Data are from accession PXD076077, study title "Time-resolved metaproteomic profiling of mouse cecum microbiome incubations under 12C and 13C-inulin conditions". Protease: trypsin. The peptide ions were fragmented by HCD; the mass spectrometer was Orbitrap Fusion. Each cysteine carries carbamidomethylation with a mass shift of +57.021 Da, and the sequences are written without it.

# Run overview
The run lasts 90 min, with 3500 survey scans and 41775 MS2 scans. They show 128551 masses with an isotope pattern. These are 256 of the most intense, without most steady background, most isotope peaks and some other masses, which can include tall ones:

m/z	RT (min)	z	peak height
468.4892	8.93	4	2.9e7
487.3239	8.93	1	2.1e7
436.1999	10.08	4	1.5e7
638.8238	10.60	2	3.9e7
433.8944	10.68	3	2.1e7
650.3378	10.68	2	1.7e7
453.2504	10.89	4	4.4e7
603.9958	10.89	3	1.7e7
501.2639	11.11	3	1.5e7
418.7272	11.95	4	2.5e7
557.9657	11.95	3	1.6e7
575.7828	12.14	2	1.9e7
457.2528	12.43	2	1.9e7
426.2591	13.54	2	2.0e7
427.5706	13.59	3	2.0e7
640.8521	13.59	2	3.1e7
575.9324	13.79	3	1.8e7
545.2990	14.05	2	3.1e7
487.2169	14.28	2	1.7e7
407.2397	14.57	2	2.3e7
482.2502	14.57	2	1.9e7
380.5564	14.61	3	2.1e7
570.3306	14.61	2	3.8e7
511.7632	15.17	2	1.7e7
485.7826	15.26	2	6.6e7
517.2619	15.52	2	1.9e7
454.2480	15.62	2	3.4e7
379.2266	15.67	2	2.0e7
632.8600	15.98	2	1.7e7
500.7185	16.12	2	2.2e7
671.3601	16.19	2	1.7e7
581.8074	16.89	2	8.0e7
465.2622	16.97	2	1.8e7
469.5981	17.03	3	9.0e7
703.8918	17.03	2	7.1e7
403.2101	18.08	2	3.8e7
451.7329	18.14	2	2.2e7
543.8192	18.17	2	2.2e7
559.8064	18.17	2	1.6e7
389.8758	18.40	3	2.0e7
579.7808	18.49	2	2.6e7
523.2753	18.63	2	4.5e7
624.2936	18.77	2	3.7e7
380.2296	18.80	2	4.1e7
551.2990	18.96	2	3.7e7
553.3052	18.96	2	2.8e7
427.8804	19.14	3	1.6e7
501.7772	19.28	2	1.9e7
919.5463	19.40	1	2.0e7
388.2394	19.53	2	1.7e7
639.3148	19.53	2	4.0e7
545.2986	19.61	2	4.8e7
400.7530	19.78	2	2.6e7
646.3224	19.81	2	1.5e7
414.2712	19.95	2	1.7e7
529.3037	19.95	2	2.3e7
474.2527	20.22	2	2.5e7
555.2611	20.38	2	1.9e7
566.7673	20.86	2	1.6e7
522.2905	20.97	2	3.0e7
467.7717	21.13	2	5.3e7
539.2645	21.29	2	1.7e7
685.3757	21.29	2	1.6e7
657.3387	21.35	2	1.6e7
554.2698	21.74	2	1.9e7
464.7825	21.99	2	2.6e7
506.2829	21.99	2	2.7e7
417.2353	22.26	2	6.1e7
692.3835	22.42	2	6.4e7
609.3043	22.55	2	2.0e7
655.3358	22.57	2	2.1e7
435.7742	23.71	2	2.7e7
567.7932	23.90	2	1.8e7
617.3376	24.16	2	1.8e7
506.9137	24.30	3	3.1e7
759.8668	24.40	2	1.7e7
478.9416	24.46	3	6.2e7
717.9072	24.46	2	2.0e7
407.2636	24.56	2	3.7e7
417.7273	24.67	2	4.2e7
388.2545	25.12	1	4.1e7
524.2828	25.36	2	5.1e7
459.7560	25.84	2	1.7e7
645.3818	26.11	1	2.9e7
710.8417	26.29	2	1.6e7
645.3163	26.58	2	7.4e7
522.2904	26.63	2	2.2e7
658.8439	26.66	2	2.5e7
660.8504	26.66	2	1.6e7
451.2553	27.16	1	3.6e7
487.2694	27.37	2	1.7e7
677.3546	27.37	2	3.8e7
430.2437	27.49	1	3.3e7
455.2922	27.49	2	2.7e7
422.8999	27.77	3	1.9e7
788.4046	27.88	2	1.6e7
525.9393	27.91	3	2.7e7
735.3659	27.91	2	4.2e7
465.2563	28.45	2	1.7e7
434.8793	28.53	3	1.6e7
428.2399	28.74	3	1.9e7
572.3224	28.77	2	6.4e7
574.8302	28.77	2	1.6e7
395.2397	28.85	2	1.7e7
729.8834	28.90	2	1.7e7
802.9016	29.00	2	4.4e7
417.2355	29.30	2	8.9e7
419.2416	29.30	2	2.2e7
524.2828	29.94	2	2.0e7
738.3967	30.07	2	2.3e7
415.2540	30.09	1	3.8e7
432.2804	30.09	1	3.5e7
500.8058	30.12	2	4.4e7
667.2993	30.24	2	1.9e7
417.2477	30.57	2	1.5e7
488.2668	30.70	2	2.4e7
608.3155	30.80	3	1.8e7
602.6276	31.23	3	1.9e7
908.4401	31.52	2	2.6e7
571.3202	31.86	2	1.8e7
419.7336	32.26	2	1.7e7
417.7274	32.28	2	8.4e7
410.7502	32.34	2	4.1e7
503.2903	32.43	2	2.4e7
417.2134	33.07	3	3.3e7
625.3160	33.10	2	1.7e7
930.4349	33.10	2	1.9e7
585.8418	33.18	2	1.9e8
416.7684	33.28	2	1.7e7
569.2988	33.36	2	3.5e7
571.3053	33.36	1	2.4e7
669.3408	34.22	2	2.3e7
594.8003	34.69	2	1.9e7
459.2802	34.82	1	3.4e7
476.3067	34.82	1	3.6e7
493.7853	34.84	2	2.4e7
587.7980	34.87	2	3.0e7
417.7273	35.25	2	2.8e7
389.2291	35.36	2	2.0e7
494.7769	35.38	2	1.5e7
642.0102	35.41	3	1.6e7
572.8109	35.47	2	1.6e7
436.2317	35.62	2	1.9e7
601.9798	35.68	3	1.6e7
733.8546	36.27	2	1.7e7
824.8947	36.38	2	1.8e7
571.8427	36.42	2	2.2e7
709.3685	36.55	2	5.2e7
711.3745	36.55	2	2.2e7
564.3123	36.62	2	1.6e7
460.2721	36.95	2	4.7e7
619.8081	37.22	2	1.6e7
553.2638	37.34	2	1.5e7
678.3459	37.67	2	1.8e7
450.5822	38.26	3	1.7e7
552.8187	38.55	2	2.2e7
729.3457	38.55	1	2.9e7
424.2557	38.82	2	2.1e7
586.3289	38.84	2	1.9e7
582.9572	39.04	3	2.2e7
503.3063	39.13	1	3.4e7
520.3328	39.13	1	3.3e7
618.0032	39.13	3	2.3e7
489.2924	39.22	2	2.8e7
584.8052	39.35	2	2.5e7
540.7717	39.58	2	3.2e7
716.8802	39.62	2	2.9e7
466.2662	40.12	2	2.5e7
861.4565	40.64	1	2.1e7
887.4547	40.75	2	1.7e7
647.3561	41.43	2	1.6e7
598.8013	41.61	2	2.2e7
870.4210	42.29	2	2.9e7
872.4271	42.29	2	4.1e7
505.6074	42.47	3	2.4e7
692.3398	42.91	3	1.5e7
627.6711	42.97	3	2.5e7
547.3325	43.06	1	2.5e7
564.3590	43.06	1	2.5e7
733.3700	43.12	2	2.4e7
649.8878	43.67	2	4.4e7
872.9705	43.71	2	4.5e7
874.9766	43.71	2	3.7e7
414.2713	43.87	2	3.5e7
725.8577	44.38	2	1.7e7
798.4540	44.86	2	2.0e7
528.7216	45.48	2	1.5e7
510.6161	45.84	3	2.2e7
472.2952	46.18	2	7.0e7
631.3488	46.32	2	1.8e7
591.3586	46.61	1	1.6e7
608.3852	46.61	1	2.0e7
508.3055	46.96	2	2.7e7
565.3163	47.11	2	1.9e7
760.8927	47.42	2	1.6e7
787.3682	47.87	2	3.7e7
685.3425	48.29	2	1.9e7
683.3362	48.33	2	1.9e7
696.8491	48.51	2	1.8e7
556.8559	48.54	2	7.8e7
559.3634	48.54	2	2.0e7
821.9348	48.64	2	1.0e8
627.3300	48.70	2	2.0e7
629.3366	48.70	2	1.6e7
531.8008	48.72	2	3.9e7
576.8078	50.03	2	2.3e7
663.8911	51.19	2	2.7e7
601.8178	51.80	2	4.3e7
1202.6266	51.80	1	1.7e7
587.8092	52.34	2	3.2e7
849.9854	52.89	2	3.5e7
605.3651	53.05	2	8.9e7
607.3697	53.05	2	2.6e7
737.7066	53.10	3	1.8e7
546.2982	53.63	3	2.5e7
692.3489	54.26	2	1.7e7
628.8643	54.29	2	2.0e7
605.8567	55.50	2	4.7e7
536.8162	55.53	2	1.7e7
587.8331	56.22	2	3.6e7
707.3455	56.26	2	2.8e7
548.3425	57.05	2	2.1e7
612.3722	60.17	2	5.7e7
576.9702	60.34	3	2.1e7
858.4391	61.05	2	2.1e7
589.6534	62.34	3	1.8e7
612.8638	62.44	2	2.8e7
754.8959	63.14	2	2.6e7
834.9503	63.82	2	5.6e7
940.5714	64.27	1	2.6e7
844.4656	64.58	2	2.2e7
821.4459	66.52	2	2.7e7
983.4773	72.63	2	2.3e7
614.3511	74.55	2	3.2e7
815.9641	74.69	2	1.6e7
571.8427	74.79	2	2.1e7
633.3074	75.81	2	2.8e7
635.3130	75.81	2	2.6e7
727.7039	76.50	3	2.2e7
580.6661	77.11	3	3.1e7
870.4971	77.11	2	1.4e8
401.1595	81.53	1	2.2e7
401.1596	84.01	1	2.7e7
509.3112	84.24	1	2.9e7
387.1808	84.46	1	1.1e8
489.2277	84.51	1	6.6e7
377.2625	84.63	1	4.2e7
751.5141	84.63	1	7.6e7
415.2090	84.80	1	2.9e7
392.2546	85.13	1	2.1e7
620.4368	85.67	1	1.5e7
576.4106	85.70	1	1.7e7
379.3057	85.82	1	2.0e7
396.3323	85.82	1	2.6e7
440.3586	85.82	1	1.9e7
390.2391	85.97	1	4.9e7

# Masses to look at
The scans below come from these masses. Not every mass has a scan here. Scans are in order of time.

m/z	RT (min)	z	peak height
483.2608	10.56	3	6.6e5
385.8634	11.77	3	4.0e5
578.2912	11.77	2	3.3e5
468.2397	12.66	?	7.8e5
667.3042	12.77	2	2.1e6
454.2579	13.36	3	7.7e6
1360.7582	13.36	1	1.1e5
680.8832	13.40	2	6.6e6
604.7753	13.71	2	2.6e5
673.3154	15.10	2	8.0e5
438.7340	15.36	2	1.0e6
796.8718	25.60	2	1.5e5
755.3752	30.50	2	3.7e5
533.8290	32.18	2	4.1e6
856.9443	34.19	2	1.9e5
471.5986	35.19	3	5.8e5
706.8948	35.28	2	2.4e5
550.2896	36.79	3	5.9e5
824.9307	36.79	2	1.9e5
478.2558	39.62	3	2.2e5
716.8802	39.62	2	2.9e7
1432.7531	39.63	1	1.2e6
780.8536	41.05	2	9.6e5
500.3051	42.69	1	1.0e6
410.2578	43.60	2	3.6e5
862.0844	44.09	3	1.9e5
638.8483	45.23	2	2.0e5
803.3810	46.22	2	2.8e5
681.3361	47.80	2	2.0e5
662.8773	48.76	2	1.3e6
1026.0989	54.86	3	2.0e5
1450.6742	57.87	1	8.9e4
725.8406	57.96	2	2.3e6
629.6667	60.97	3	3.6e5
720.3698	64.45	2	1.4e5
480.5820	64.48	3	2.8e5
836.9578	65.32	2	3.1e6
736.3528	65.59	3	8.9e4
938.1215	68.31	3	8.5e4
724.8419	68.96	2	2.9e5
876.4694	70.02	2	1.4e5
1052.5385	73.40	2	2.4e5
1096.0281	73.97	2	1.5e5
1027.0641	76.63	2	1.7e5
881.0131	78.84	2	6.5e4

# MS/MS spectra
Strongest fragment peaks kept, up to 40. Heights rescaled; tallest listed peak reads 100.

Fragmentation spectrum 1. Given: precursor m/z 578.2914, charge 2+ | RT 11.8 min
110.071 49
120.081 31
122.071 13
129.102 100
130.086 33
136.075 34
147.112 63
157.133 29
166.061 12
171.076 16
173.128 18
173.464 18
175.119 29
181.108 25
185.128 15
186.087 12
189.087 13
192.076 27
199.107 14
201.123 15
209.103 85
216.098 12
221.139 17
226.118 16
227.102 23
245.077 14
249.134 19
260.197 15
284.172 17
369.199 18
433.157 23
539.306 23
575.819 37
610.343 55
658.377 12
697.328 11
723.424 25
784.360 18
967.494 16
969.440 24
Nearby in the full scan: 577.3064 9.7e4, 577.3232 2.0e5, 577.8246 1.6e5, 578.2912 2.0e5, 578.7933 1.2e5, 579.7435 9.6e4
Candidate: STDEIAAVGHR
How sure: 99%
Peak labels: H immonium at 110.071 | b2-H2O at 171.076 | y1 at 175.119 | b2 at 189.087 | y3 at 369.199 | b4 at 433.157 | y5 at 539.306 | y6 at 610.343 | y7 at 723.424 | y9 at 967.494

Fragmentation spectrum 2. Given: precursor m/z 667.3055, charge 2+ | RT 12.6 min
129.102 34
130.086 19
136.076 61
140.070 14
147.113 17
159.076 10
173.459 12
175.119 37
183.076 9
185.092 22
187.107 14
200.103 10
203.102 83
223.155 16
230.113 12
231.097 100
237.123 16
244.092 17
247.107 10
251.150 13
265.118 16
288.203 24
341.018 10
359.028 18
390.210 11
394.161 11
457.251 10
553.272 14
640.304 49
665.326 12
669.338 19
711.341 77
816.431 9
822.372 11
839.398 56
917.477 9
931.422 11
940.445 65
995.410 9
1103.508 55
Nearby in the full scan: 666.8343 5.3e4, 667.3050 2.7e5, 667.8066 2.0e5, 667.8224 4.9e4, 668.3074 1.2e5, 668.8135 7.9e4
Candidate: TEYTQASYNTR
How sure: 99%
Peak labels: Y immonium at 136.076 | internal AS at 159.076 | y1 at 175.119 | internal QA at 200.103 | a2 at 203.102 | internal TQ at 230.113 | b2 at 231.097 | internal YT-CO at 237.123 | internal YT-H2O at 247.107 | internal YT at 265.118 | y3 at 390.210 | b3 at 394.161 | y4 at 553.272 | y5 at 640.304 | y6 at 711.341 | y7-NH3 at 822.372 | y7 at 839.398 | y8 at 940.445 | y9 at 1103.508

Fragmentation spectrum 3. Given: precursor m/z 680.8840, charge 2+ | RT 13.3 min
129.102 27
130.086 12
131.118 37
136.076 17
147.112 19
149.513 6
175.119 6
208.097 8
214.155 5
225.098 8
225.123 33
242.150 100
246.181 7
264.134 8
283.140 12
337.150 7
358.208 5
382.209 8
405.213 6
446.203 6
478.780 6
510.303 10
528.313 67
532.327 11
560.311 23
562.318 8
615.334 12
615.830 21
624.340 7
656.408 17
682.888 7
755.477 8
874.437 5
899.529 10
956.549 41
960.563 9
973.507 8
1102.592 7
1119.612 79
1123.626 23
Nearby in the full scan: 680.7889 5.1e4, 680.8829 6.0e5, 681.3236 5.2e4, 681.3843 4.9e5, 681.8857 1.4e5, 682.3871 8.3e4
Candidate: IQYGGSVKPANVK
How sure: 99%
Peak labels: y1-H2O at 129.102 | y1-NH3 at 130.086 | Y immonium at 136.076 | y1 at 147.112 | a2 at 214.155 | b2-NH3 at 225.123 | b2 at 242.150 | y2 at 246.181 | internal PAN at 283.140 | internal PANV at 382.209 | b3 at 405.213 | y10++ at 478.780 | y5 at 528.313 | y11++ at 560.311 | y12-H2O++ at 615.334 | y12-NH3++ at 615.830 | y12++ at 624.340 | y6 at 656.408 | y7 at 755.477 | y9 at 899.529 | y10 at 956.549 | y11-NH3 at 1102.592 | y11 at 1119.612

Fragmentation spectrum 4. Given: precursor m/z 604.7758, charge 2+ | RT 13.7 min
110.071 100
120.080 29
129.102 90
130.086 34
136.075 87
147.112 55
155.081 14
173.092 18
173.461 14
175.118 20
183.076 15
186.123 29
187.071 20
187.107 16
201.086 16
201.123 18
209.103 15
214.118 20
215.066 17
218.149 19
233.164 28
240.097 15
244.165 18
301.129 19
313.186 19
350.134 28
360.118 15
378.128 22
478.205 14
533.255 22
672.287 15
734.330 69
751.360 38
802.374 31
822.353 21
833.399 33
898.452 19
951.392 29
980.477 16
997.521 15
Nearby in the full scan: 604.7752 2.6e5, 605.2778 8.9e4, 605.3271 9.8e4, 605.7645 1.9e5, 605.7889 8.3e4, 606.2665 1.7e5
Candidate: EAEQFAAEDAK
How sure: 99%
Peak labels: F immonium at 120.080 | y1-H2O at 129.102 | y1-NH3 at 130.086 | y1 at 147.112 | a2 at 173.092 | b2-H2O at 183.076 | b2 at 201.086 | y2-NH3 at 201.123 | y2 at 218.149 | y5 at 533.255 | y7-NH3 at 734.330 | y7 at 751.360

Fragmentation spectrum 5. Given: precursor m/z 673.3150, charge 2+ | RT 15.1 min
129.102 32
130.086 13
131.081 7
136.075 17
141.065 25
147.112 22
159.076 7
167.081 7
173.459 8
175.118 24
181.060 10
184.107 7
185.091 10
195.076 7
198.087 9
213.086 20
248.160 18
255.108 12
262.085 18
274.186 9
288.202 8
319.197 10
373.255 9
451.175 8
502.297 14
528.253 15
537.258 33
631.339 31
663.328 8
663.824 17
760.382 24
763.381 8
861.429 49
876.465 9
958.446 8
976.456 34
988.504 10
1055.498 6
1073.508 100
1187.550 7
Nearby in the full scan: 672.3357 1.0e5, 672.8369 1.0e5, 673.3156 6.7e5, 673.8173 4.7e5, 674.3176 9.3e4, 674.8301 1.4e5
Candidate: GTNPDTEEEVVR
How sure: 99%
Peak labels: a2 at 131.081 | b2-H2O at 141.065 | b2 at 159.076 | y1 at 175.118 | internal PD-CO at 185.091 | internal PD at 213.086 | b3-H2O at 255.108 | y2 at 274.186 | y3 at 373.255 | y4 at 502.297 | y9-H2O++ at 528.253 | y9++ at 537.258 | y5 at 631.339 | y6 at 760.382 | y7 at 861.429 | y8-H2O at 958.446 | y8 at 976.456 | y9-H2O at 1055.498 | y9 at 1073.508 | y10 at 1187.550

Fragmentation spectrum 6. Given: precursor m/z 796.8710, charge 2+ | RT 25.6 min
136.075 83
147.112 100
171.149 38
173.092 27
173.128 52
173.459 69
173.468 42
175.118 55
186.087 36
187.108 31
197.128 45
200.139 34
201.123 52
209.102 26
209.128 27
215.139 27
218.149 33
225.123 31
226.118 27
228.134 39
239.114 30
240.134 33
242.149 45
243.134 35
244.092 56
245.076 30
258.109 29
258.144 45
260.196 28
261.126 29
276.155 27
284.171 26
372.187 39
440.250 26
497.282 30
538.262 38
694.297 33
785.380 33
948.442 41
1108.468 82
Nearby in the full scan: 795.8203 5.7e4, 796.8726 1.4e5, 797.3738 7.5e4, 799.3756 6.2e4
Candidate: VSANICYSDDLAHK
How sure: 99%
Peak labels: Y immonium at 136.075 | y1 at 147.112 | b2 at 187.108 | b3-H2O at 240.134 | b3 at 258.144 | y2 at 284.171 | b4 at 372.187 | y7 at 785.380 | y8 at 948.442 | y9 at 1108.468

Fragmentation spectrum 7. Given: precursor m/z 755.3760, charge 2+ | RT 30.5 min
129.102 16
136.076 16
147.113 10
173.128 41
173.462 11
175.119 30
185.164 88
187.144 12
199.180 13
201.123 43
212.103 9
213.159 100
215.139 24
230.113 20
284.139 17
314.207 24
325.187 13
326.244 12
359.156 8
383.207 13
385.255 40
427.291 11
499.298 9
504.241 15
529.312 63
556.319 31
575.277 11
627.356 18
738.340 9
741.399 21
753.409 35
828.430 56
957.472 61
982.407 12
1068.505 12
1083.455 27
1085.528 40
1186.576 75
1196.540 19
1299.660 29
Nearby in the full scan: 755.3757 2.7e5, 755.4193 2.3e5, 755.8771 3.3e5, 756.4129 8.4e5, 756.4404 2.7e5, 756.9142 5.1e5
Candidate: TVLITDEYAGQDGK
How sure: 99%
Peak labels: y1-H2O at 129.102 | Y immonium at 136.076 | y1 at 147.113 | a2 at 173.128 | b2 at 201.123 | b3 at 314.207 | internal VLI at 326.244 | b4 at 427.291 | y5 at 504.241 | y6 at 575.277 | y7 at 738.340 | y9 at 982.407 | y10 at 1083.455 | y11 at 1196.540

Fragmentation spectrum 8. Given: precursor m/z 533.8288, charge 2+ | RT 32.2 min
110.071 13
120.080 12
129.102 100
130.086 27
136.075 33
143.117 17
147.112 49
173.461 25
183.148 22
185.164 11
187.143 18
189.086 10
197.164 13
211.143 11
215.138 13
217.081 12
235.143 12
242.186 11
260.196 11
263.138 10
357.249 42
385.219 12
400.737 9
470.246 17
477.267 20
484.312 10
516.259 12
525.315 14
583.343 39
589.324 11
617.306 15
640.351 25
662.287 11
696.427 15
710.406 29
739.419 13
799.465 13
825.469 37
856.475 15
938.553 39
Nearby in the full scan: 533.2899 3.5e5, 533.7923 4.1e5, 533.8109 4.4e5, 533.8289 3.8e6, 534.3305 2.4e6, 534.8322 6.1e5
Candidate: KLELPEPIK
How sure: 99%
Peak labels: y1-H2O at 129.102 | y1-NH3 at 130.086 | y1 at 147.112 | b2 at 242.186 | y2 at 260.196 | y3 at 357.249 | b4 at 484.312 | p-NH3++ at 525.315 | y5 at 583.343 | y6 at 696.427 | b6 at 710.406 | y7 at 825.469 | y8 at 938.553

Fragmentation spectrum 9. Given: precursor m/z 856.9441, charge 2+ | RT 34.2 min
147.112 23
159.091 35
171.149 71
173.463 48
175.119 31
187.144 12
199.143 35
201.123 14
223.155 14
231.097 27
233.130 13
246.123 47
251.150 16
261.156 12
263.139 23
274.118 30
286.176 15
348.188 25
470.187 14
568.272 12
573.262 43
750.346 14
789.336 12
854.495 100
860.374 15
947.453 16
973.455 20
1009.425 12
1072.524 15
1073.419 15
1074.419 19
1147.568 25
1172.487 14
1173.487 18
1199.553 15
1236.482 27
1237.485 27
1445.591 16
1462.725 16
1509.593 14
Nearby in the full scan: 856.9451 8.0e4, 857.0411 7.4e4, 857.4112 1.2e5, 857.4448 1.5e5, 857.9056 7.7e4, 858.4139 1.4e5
Candidate: KVNADLVLATDPDADR
How sure: 90%
Peak labels: y1 at 175.119 | y5 at 573.262 | y7 at 789.336 | y8 at 860.374 | y9 at 973.455 | y10 at 1072.524

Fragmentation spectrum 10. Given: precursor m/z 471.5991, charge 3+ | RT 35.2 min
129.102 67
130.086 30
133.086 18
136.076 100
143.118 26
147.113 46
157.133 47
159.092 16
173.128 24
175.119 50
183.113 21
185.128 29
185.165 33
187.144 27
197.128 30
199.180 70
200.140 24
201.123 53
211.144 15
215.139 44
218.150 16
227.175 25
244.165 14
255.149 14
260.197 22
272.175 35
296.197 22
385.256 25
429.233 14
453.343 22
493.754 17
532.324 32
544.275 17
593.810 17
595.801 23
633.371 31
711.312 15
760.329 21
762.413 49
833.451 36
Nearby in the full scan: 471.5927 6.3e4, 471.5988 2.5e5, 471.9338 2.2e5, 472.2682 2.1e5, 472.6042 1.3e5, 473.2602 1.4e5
Candidate: ILVTLLHEM(+15.99)EAK
How sure: 99%
Peak labels: y1-H2O at 129.102 | y1-NH3 at 130.086 | y1 at 147.113 | a2 at 199.180 | y2-H2O at 200.140 | y2-NH3 at 201.123 | y2 at 218.150 | b2 at 227.175 | y8++ at 493.754 | y9++ at 544.275 | y10++ at 593.810 | y6 at 760.329

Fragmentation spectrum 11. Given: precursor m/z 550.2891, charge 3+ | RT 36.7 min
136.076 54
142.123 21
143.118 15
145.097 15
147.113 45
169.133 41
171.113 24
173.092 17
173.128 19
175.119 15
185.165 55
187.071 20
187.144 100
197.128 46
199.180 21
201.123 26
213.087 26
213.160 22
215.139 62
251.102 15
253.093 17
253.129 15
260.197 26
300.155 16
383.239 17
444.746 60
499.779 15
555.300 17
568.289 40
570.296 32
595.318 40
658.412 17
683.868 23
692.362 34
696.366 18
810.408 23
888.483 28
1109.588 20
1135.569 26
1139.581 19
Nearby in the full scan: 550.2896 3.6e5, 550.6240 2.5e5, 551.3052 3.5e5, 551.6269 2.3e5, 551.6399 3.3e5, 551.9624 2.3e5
Candidate: LTIGEPDLNTPDHVK
How sure: 99%
Peak labels: y1 at 147.113 | a2 at 187.144 | b2-H2O at 197.128 | b2 at 215.139 | internal IGE at 300.155 | y3 at 383.239 | y10++ at 568.289 | y5 at 595.318 | y6 at 696.366 | y7 at 810.408 | y10 at 1135.569

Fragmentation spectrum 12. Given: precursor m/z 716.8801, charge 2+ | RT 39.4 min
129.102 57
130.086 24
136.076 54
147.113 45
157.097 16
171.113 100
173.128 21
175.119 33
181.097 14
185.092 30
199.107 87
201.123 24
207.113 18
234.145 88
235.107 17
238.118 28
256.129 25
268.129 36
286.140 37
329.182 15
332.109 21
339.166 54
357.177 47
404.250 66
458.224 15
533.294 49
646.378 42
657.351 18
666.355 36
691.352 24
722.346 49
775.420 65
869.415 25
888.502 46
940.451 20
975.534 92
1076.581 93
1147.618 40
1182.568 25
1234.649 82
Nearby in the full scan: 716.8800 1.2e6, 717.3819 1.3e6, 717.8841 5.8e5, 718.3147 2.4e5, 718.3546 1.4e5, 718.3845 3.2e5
Candidate: TPSATSIEIEGISK
How sure: 99%
Peak labels: y1-H2O at 129.102 | y1-NH3 at 130.086 | y1 at 147.113 | internal PS-CO at 157.097 | a2 at 171.113 | internal SI-CO at 173.128 | b2-H2O at 181.097 | internal PS at 185.092 | b2 at 199.107 | internal SI at 201.123 | y2 at 234.145 | internal PSA-H2O at 238.118 | internal PSA at 256.129 | b3-H2O at 268.129 | b3 at 286.140 | a4 at 329.182 | b4-H2O at 339.166 | b4 at 357.177 | y4 at 404.250 | b5 at 458.224 | y5 at 533.294 | y6 at 646.378 | y13-H2O++ at 657.351 | y13++ at 666.355 | y7 at 775.420 | y8 at 888.502 | y9 at 975.534 | y10 at 1076.581 | y11 at 1147.618 | y12 at 1234.649

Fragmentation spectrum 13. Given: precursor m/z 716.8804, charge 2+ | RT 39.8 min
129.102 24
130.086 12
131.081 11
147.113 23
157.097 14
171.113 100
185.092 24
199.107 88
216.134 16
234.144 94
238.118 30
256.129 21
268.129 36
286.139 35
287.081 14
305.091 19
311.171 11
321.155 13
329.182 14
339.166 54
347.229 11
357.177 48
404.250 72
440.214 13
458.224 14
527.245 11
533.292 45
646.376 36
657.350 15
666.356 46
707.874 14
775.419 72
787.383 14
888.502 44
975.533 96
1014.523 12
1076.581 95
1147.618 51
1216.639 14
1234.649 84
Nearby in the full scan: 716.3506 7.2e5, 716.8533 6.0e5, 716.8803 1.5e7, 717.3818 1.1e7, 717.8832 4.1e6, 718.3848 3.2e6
Same precursor as scan 12 and at about the same time. Shared peaks include scan 12's y6, y7, y8, y9, y10, y11, y12 and y13++.
Candidate: TPSATSIEIEGISK
How sure: 99%
Peak labels: y1-H2O at 129.102 | y1-NH3 at 130.086 | y1 at 147.113 | internal PS-CO at 157.097 | a2 at 171.113 | internal PS at 185.092 | b2 at 199.107 | y2-H2O at 216.134 | y2 at 234.144 | internal PSA-H2O at 238.118 | internal PSA at 256.129 | b3-H2O at 268.129 | b3 at 286.139 | a4 at 329.182 | b4-H2O at 339.166 | y3 at 347.229 | b4 at 357.177 | y4 at 404.250 | b5-H2O at 440.214 | b5 at 458.224 | b6-H2O at 527.245 | y5 at 533.292 | y6 at 646.376 | y13-H2O++ at 657.350 | y13++ at 666.356 | p-H2O++ at 707.874 | y7 at 775.419 | b8 at 787.383 | y8 at 888.502 | y9 at 975.533 | y10 at 1076.581 | y11 at 1147.618 | y12-H2O at 1216.639 | y12 at 1234.649

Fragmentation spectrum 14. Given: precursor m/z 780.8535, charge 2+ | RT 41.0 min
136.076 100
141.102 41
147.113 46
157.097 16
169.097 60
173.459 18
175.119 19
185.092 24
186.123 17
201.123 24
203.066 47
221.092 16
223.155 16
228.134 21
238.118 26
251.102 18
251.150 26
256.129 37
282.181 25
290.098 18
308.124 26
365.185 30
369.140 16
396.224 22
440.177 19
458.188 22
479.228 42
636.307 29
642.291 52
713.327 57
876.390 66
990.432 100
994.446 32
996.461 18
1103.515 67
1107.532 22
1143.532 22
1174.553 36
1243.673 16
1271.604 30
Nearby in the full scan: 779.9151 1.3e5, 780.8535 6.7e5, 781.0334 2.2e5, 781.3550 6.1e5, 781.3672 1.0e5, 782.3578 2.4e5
Candidate: SDSPALNYAYNSMK
How sure: 99%
Peak labels: Y immonium at 136.076 | internal PA-CO at 141.102 | y1 at 147.113 | internal SP-CO at 157.097 | internal PA at 169.097 | internal SP at 185.092 | b2 at 203.066 | internal LN at 228.134 | internal SPA-H2O at 238.118 | internal SPA at 256.129 | internal PAL at 282.181 | b3 at 290.098 | y3 at 365.185 | b4-H2O at 369.140 | internal PALN at 396.224 | b5-H2O at 440.177 | b5 at 458.188 | y4 at 479.228 | y11++ at 636.307 | y5 at 642.291 | y6 at 713.327 | y7 at 876.390 | y8 at 990.432 | y9 at 1103.515 | y10 at 1174.553 | y11 at 1271.604

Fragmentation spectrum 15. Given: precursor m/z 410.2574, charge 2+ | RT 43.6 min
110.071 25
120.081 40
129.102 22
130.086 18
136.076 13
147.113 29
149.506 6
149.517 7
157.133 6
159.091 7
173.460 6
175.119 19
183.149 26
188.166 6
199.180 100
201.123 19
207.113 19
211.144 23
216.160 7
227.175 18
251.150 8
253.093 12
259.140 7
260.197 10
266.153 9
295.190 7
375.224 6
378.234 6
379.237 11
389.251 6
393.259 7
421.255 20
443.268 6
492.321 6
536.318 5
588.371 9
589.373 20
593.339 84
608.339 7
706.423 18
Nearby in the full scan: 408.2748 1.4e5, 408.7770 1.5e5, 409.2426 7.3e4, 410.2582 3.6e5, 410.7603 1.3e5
Candidate: ILGFLTR
How sure: 25%
Next best: IIGFITR 25%; LLGFLTR 25%; LIGFLTR 25%
Peak labels, taking the likeliest candidate: F immonium at 120.081 | y1 at 175.119 | a2 at 199.180 | b2 at 227.175 | y2-NH3 at 259.140 | y3 at 389.251 | y4 at 536.318 | y5 at 593.339 | y6 at 706.423

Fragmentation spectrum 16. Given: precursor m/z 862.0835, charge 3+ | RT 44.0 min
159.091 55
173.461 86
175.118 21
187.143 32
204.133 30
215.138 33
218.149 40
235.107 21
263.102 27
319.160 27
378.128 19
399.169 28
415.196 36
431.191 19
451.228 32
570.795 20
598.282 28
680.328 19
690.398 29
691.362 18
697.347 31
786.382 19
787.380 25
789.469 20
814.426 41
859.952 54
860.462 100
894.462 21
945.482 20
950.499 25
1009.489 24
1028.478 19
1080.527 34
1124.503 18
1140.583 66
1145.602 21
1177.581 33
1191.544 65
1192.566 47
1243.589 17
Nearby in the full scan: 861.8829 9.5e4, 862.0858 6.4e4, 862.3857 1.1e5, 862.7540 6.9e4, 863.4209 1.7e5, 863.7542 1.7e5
Candidate: LDWLNKYDEEHPTQPIQEEAK via the M+1 peak
How sure: 90%
Peak labels: W immonium at 159.091 | y2 at 218.149 | b3 at 415.196 | y10++ at 570.795 | y7 at 814.426 | y17++ at 1028.478 | y10 at 1140.583

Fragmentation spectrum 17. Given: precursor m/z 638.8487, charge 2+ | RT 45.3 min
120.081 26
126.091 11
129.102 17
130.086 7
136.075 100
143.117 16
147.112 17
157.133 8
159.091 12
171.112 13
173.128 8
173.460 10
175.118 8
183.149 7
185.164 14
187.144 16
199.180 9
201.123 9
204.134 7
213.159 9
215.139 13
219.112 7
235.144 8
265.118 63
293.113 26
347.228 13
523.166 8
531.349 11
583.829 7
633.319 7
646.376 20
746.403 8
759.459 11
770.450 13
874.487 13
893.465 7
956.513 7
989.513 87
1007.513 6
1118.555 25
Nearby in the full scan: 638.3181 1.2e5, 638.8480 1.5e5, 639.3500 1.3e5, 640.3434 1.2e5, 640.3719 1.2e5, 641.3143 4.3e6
Candidate: AVVNFIDVNTGK
How sure: 99%
Peak labels: F immonium at 120.081 | y1-H2O at 129.102 | y1-NH3 at 130.086 | a2 at 143.117 | y1 at 147.112 | b2 at 171.112 | y2 at 204.134 | y6 at 633.319 | y7 at 746.403 | y8 at 893.465 | y9 at 1007.513

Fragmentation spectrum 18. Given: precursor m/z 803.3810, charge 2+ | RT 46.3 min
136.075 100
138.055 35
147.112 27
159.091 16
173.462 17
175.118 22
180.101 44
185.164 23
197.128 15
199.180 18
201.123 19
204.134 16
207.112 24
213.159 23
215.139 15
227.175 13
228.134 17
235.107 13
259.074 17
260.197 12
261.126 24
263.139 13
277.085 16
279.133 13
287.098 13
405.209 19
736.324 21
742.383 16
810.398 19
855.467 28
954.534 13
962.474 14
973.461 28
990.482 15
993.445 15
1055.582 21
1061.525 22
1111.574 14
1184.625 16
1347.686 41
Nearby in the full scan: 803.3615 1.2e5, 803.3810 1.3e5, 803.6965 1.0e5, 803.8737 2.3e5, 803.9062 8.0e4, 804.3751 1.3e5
Candidate: YANGNLYYEISNGK
How sure: 90%
Peak labels: Y immonium at 136.075 | y1 at 147.112 | y2 at 204.134 | a2 at 207.112 | b2 at 235.107 | y4 at 405.209 | y7 at 810.398 | y8 at 973.461

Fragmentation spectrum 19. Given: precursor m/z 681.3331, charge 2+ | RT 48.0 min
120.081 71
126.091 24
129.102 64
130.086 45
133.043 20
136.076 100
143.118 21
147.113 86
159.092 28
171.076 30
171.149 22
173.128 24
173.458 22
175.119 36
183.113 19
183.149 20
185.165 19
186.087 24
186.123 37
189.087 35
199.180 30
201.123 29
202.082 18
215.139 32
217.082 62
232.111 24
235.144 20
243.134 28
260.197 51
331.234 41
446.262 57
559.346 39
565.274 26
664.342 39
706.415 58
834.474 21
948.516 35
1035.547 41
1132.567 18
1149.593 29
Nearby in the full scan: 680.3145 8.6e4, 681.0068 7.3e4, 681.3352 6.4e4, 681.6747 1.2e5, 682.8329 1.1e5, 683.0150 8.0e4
Candidate: (-17.03)-QVLENNEYELK
How sure: 60%
Peak labels: y1-H2O at 129.102 | y1-NH3 at 130.086 | Y immonium at 136.076 | y1 at 147.113 | a2 at 183.113 | y2 at 260.197

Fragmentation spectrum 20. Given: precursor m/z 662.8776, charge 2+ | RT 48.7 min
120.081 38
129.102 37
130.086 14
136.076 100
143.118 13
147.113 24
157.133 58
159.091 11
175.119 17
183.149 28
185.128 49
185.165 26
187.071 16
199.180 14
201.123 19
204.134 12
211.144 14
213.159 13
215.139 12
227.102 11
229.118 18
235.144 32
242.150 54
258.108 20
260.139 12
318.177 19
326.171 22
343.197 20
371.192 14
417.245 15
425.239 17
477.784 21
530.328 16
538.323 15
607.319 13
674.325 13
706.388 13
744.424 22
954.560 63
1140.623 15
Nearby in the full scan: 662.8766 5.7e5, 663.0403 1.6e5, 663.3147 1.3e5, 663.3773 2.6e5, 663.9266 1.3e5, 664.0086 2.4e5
Candidate: IAGEPIDVLVNGK
How sure: 95%
Peak labels: y1-H2O at 129.102 | y1-NH3 at 130.086 | y1 at 147.113 | a2 at 157.133 | internal PI-CO at 183.149 | b2 at 185.128 | internal VL-CO at 185.165 | internal GE at 187.071 | internal ID-CO at 201.123 | y2 at 204.134 | internal PI at 211.144 | internal VL at 213.159 | internal EP at 227.102 | internal ID at 229.118 | b3 at 242.150 | internal AGE at 258.108 | y3 at 318.177 | internal PID at 326.171 | a4 at 343.197 | b4 at 371.192 | y4 at 417.245 | internal PIDV at 425.239 | y9++ at 477.784 | y5 at 530.328 | internal PIDVL at 538.323 | y7 at 744.424 | y9 at 954.560 | y11 at 1140.623

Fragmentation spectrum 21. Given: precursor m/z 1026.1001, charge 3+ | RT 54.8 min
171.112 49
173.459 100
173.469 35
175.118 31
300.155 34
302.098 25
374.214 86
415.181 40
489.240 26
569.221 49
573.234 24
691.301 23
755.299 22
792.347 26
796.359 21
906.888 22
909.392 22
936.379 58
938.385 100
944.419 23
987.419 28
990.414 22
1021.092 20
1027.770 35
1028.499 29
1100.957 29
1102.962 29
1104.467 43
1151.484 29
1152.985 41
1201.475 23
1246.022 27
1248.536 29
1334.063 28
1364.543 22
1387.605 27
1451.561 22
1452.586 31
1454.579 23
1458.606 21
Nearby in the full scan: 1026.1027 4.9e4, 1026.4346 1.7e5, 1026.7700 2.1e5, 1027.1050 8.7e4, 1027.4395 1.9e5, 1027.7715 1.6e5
Candidate: LGEDGNWTTEVPDHASYFDM(+15.99)TSDDAGAR via the M+3 peak
How sure: 99%
Peak labels: b2 at 171.112 | y1 at 175.118 | b3 at 300.155 | internal GED at 302.098 | y4 at 374.214 | b4 at 415.181 | y5 at 489.240 | b6-NH3 at 569.221 | y7 at 691.301 | b7-NH3 at 755.299 | y8 at 792.347 | y17++ at 936.379 | y10-CH4SO at 990.414 | y20++ at 1100.957 | y21++ at 1151.484 | y11 at 1201.475 | y12 at 1364.543 | y13 at 1451.561 | y14-CH4SO at 1458.606

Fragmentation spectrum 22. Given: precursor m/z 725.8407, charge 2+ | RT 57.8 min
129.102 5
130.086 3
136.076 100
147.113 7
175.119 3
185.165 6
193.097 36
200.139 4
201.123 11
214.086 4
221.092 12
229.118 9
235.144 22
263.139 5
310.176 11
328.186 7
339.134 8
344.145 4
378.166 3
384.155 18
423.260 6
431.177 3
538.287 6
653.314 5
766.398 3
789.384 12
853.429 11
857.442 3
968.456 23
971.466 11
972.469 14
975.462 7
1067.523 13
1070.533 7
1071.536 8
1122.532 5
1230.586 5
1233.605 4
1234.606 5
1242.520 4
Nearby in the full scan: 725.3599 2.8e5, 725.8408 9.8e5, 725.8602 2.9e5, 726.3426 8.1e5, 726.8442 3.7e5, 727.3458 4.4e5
Candidate: GYYVDSLDDLYK
How sure: 99%
Peak labels: y1-H2O at 129.102 | y1-NH3 at 130.086 | Y immonium at 136.076 | y1 at 147.113 | a2 at 193.097 | internal SL at 201.123 | b2 at 221.092 | internal LD at 229.118 | internal YV-CO at 235.144 | internal YV at 263.139 | y2 at 310.176 | internal LDD at 344.145 | internal YVD at 378.166 | b3 at 384.155 | y3 at 423.260 | internal DSLD at 431.177 | y4 at 538.287 | y5 at 653.314 | y6 at 766.398 | y7 at 853.429 | y8 at 968.456 | y9 at 1067.523 | y10 at 1230.586

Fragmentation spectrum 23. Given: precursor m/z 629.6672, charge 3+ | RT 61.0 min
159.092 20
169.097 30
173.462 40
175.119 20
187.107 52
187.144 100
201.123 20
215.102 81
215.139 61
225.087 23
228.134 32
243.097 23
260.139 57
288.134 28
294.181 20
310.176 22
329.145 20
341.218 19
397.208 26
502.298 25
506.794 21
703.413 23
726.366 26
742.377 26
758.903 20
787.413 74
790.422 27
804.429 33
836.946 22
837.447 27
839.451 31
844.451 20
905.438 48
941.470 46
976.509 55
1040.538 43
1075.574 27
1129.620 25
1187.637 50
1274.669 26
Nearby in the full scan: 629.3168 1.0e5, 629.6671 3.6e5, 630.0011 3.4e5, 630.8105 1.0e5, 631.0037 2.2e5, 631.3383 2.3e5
Candidate: VDVGGVDGLVHISEISYK
How sure: 99%
Peak labels: a2 at 187.107 | b2 at 215.102 | y2 at 310.176 | internal DVGG at 329.145 | y3 at 397.208 | y6 at 726.366 | y14++ at 758.903 | y15++ at 787.413 | y16++ at 836.946 | y16++ M+1 at 837.447 | y7 at 839.451 | y8 at 976.509 | y9 at 1075.574

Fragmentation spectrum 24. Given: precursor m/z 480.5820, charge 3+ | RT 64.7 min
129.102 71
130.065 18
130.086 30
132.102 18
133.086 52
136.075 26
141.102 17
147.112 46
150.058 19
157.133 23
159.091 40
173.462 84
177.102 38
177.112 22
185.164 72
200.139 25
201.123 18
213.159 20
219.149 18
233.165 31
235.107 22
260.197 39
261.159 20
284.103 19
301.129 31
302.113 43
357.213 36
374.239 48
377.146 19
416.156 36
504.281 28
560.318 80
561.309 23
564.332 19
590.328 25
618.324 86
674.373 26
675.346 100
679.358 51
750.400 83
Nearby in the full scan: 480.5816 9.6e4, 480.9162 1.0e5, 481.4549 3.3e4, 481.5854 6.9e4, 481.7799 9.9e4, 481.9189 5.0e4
Candidate: KLDFGGFDWNIK
How sure: 99%
Peak labels: y1-H2O at 129.102 | y1-NH3 at 130.086 | y1 at 147.112 | W immonium at 159.091 | y2 at 260.197 | b3 at 357.213 | y3 at 374.239 | internal DFGG at 377.146 | internal DWN at 416.156 | b4 at 504.281 | y4 at 560.318 | a6 at 590.328 | b6 at 618.324 | y5 at 675.346

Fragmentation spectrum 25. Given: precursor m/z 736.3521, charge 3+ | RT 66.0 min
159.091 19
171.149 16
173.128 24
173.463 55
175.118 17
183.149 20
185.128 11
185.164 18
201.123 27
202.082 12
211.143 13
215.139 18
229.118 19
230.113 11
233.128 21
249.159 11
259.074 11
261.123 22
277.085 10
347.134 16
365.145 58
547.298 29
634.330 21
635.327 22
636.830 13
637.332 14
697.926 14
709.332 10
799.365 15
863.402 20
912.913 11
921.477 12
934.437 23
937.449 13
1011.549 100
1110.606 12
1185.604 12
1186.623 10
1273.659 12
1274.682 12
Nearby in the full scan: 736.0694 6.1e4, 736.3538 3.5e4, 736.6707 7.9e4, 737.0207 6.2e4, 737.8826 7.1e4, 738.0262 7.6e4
Candidate: IDPPTLQM(+15.99)DFVANDSPFAGR
How sure: 90%
Peak labels: y1 at 175.118 | a2 at 201.123 | b2 at 229.118 | y5 at 547.298 | y6 at 634.330 | y8 at 863.402 | y9 at 934.437

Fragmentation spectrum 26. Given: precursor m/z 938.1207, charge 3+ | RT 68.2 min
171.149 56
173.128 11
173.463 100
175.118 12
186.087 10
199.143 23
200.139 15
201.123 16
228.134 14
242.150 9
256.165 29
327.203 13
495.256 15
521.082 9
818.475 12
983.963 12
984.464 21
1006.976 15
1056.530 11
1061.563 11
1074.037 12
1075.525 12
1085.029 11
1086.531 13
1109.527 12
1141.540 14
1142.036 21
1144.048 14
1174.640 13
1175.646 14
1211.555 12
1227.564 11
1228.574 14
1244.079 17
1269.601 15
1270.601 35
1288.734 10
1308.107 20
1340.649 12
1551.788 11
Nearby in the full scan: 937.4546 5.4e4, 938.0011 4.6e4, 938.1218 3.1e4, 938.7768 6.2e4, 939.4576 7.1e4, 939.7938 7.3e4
Candidate: VVGAGFDSLSNYYVLGM(+15.99)KDEGVNFSK
How sure: 90%
Peak labels: a2 at 171.149 | internal GAG at 186.087 | b2 at 199.143 | internal VGA at 228.134 | b3 at 256.165 | b4 at 327.203 | y4 at 495.256 | y17++ at 983.963 | y17++ M+1 at 984.464 | y20-CH4SO++ at 1109.527 | y20++ at 1141.540 | y20++ M+1 at 1142.036 | y11 at 1227.564 | y11 M+1 at 1228.574 | y12 at 1340.649

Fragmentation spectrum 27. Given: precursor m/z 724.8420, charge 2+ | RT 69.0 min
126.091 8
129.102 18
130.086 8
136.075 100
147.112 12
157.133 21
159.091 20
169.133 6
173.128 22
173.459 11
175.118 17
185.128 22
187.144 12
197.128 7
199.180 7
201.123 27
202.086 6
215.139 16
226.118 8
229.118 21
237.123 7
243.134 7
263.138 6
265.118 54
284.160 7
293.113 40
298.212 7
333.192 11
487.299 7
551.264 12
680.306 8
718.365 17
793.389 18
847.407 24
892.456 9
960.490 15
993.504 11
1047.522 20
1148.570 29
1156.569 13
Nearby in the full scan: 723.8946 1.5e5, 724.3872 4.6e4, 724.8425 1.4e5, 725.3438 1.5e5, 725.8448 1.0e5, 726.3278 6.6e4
Candidate: YEYTVLESMWK
How sure: 99%
Peak labels: y1-H2O at 129.102 | y1-NH3 at 130.086 | Y immonium at 136.075 | y1 at 147.112 | W immonium at 159.091 | internal TV-CO at 173.128 | internal TV at 201.123 | internal LE-CO at 215.139 | internal LE at 243.134 | a2 at 265.118 | b2 at 293.113 | y2 at 333.192 | y4 at 551.264 | y5 at 680.306 | y6 at 793.389 | y7 at 892.456 | y8 at 993.504 | y9 at 1156.569

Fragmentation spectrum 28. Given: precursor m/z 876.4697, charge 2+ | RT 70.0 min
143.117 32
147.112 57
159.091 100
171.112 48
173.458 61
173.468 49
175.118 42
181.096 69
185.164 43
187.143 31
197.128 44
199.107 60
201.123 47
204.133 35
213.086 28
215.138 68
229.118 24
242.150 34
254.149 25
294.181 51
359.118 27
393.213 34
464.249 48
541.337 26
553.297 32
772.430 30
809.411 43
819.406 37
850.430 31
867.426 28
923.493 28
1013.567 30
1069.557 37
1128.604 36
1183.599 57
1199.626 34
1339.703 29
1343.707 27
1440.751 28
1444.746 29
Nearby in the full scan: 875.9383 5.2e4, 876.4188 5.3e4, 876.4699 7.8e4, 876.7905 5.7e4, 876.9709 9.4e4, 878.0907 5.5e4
Candidate: (-17.03)-QVVTAAADGAIAAVQVER
How sure: 90%
Next best: PTLTGVNFIFNNSSIK 5%
Peak labels, taking the likeliest candidate: y1 at 175.118 | b4-H2O at 393.213 | b5-H2O at 464.249 | b6 at 553.297 | y7 at 772.430 | b10 at 867.426 | y10 at 1013.567 | y11 at 1128.604 | y12 at 1199.626

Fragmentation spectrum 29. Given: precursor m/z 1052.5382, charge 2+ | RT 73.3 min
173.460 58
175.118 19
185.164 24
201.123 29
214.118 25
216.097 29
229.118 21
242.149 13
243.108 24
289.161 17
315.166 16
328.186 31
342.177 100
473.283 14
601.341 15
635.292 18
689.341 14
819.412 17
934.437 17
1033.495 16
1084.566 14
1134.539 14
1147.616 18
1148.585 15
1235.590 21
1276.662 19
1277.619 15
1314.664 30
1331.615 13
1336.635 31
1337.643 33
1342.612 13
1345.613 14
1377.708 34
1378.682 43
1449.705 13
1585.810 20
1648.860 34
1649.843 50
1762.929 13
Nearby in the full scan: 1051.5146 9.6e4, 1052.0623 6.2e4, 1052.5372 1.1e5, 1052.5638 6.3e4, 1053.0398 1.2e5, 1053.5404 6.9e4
Candidate: VNQIGTLTETLDAIQM(+15.99)ANR
How sure: 99%
Peak labels: y1 at 175.118 | b2 at 214.118 | y2 at 289.161 | b3 at 342.177 | y5 at 635.292 | y7 at 819.412 | y8 at 934.437 | y10-CH4SO at 1084.566 | y10 at 1148.585 | y11 at 1277.619 | y12-CH4SO at 1314.664 | y12 at 1378.682 | y15-CH4SO at 1585.810

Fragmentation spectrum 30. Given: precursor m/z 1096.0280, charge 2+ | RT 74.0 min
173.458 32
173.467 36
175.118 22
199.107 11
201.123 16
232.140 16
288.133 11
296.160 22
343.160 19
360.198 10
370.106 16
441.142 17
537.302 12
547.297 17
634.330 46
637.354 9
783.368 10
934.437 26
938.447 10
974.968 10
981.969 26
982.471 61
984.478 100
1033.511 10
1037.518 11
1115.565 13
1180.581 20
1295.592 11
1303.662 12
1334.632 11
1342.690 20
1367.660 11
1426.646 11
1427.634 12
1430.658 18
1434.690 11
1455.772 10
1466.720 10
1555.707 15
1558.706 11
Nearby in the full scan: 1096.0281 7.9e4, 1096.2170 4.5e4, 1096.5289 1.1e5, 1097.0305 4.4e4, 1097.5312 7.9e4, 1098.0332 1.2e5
Relative to scan 25, this peptide measures about 15.99 Da lighter. Recurring here: scan 25's y1, y5, y6 and y9.
Candidate: IDPPTLQMDFVANDSPFAGR
How sure: 99%
Peak labels: y1 at 175.118 | a2 at 201.123 | y2 at 232.140 | internal PPT at 296.160 | internal PPTLQ at 537.302 | y5 at 547.297 | y6 at 634.330 | b6 at 637.354 | y9 at 934.437 | y18++ at 981.969 | y10 at 1033.511 | y11 at 1180.581 | y12 at 1295.592 | y13 at 1426.646

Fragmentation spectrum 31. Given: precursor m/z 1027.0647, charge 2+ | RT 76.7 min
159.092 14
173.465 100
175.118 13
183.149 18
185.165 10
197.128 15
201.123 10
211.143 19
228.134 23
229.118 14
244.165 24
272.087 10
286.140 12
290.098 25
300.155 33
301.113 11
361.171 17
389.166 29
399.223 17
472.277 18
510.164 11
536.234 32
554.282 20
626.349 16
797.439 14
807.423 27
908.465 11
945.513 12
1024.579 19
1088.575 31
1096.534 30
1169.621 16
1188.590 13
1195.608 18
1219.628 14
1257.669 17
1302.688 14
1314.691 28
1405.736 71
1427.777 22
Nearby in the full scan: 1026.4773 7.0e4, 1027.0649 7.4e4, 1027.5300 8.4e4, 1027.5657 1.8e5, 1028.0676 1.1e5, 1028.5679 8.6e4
Candidate: GEIVQVIGPVVDVEFPLDK
How sure: 90%
Peak labels: b3 at 300.155 | b4 at 399.223 | y4 at 472.277 | b6 at 626.349 | y11 at 1257.669 | y12 at 1314.691 | y13 at 1427.777

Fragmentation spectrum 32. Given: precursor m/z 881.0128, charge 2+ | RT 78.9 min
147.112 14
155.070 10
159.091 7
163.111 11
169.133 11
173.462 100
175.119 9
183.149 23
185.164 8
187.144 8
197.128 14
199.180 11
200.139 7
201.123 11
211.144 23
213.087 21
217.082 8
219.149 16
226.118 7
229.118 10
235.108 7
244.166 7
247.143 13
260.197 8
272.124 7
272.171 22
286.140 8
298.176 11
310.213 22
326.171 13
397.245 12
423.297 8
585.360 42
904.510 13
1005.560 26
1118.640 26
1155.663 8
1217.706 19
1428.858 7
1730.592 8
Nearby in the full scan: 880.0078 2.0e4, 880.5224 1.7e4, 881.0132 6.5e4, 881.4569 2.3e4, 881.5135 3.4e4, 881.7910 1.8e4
Candidate: VFSPIVLTGYVPDLLK
How sure: 99%
Peak labels: y1 at 147.112 | a2 at 219.149 | b2 at 247.143 | y2 at 260.197 | internal SPI at 298.176 | internal PIV at 310.213 | internal PDL at 326.171 | internal SPIV at 397.245 | internal PIVL at 423.297 | y5 at 585.360 | y8 at 904.510 | y9 at 1005.560 | y10 at 1118.640 | y11 at 1217.706

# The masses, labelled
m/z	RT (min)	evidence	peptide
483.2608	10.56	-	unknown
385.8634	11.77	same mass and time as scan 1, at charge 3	STDEIAAVGHR
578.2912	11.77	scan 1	STDEIAAVGHR
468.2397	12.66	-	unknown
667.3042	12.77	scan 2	TEYTQASYNTR
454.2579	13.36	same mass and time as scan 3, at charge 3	IQYGGSVKPANVK
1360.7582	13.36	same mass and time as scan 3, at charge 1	IQYGGSVKPANVK
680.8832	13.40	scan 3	IQYGGSVKPANVK
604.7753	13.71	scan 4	EAEQFAAEDAK
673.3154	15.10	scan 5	GTNPDTEEEVVR
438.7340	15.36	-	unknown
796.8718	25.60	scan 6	VSANICYSDDLAHK
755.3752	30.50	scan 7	TVLITDEYAGQDGK
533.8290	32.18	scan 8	KLELPEPIK
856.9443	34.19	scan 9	KVNADLVLATDPDADR
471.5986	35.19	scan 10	ILVTLLHEM(+15.99)EAK
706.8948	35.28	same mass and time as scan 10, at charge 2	ILVTLLHEM(+15.99)EAK
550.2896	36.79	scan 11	LTIGEPDLNTPDHVK
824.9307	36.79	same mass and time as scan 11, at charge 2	LTIGEPDLNTPDHVK
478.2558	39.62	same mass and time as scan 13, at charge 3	TPSATSIEIEGISK
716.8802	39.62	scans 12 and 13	TPSATSIEIEGISK
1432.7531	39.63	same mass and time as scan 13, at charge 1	TPSATSIEIEGISK
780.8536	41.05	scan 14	SDSPALNYAYNSMK
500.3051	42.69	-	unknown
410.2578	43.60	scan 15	ILGFLTR (I or L uncertain)
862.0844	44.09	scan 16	LDWLNKYDEEHPTQPIQEEAK via the M+1 peak
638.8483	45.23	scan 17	AVVNFIDVNTGK
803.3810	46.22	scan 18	YANGNLYYEISNGK
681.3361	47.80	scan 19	(-17.03)-QVLENNEYELK (uncertain)
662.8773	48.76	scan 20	IAGEPIDVLVNGK
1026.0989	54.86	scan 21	LGEDGNWTTEVPDHASYFDM(+15.99)TSDDAGAR via the M+3 peak
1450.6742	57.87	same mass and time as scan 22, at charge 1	GYYVDSLDDLYK
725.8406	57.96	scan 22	GYYVDSLDDLYK
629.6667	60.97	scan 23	VDVGGVDGLVHISEISYK
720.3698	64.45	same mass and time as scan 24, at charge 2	KLDFGGFDWNIK
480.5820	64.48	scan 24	KLDFGGFDWNIK
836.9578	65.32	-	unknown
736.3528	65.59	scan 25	IDPPTLQM(+15.99)DFVANDSPFAGR
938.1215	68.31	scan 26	VVGAGFDSLSNYYVLGM(+15.99)KDEGVNFSK
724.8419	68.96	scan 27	YEYTVLESMWK
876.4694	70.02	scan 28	(-17.03)-QVVTAAADGAIAAVQVER
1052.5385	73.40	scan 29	VNQIGTLTETLDAIQM(+15.99)ANR
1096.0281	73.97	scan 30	IDPPTLQMDFVANDSPFAGR
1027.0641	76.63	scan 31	GEIVQVIGPVVDVEFPLDK
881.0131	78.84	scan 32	VFSPIVLTGYVPDLLK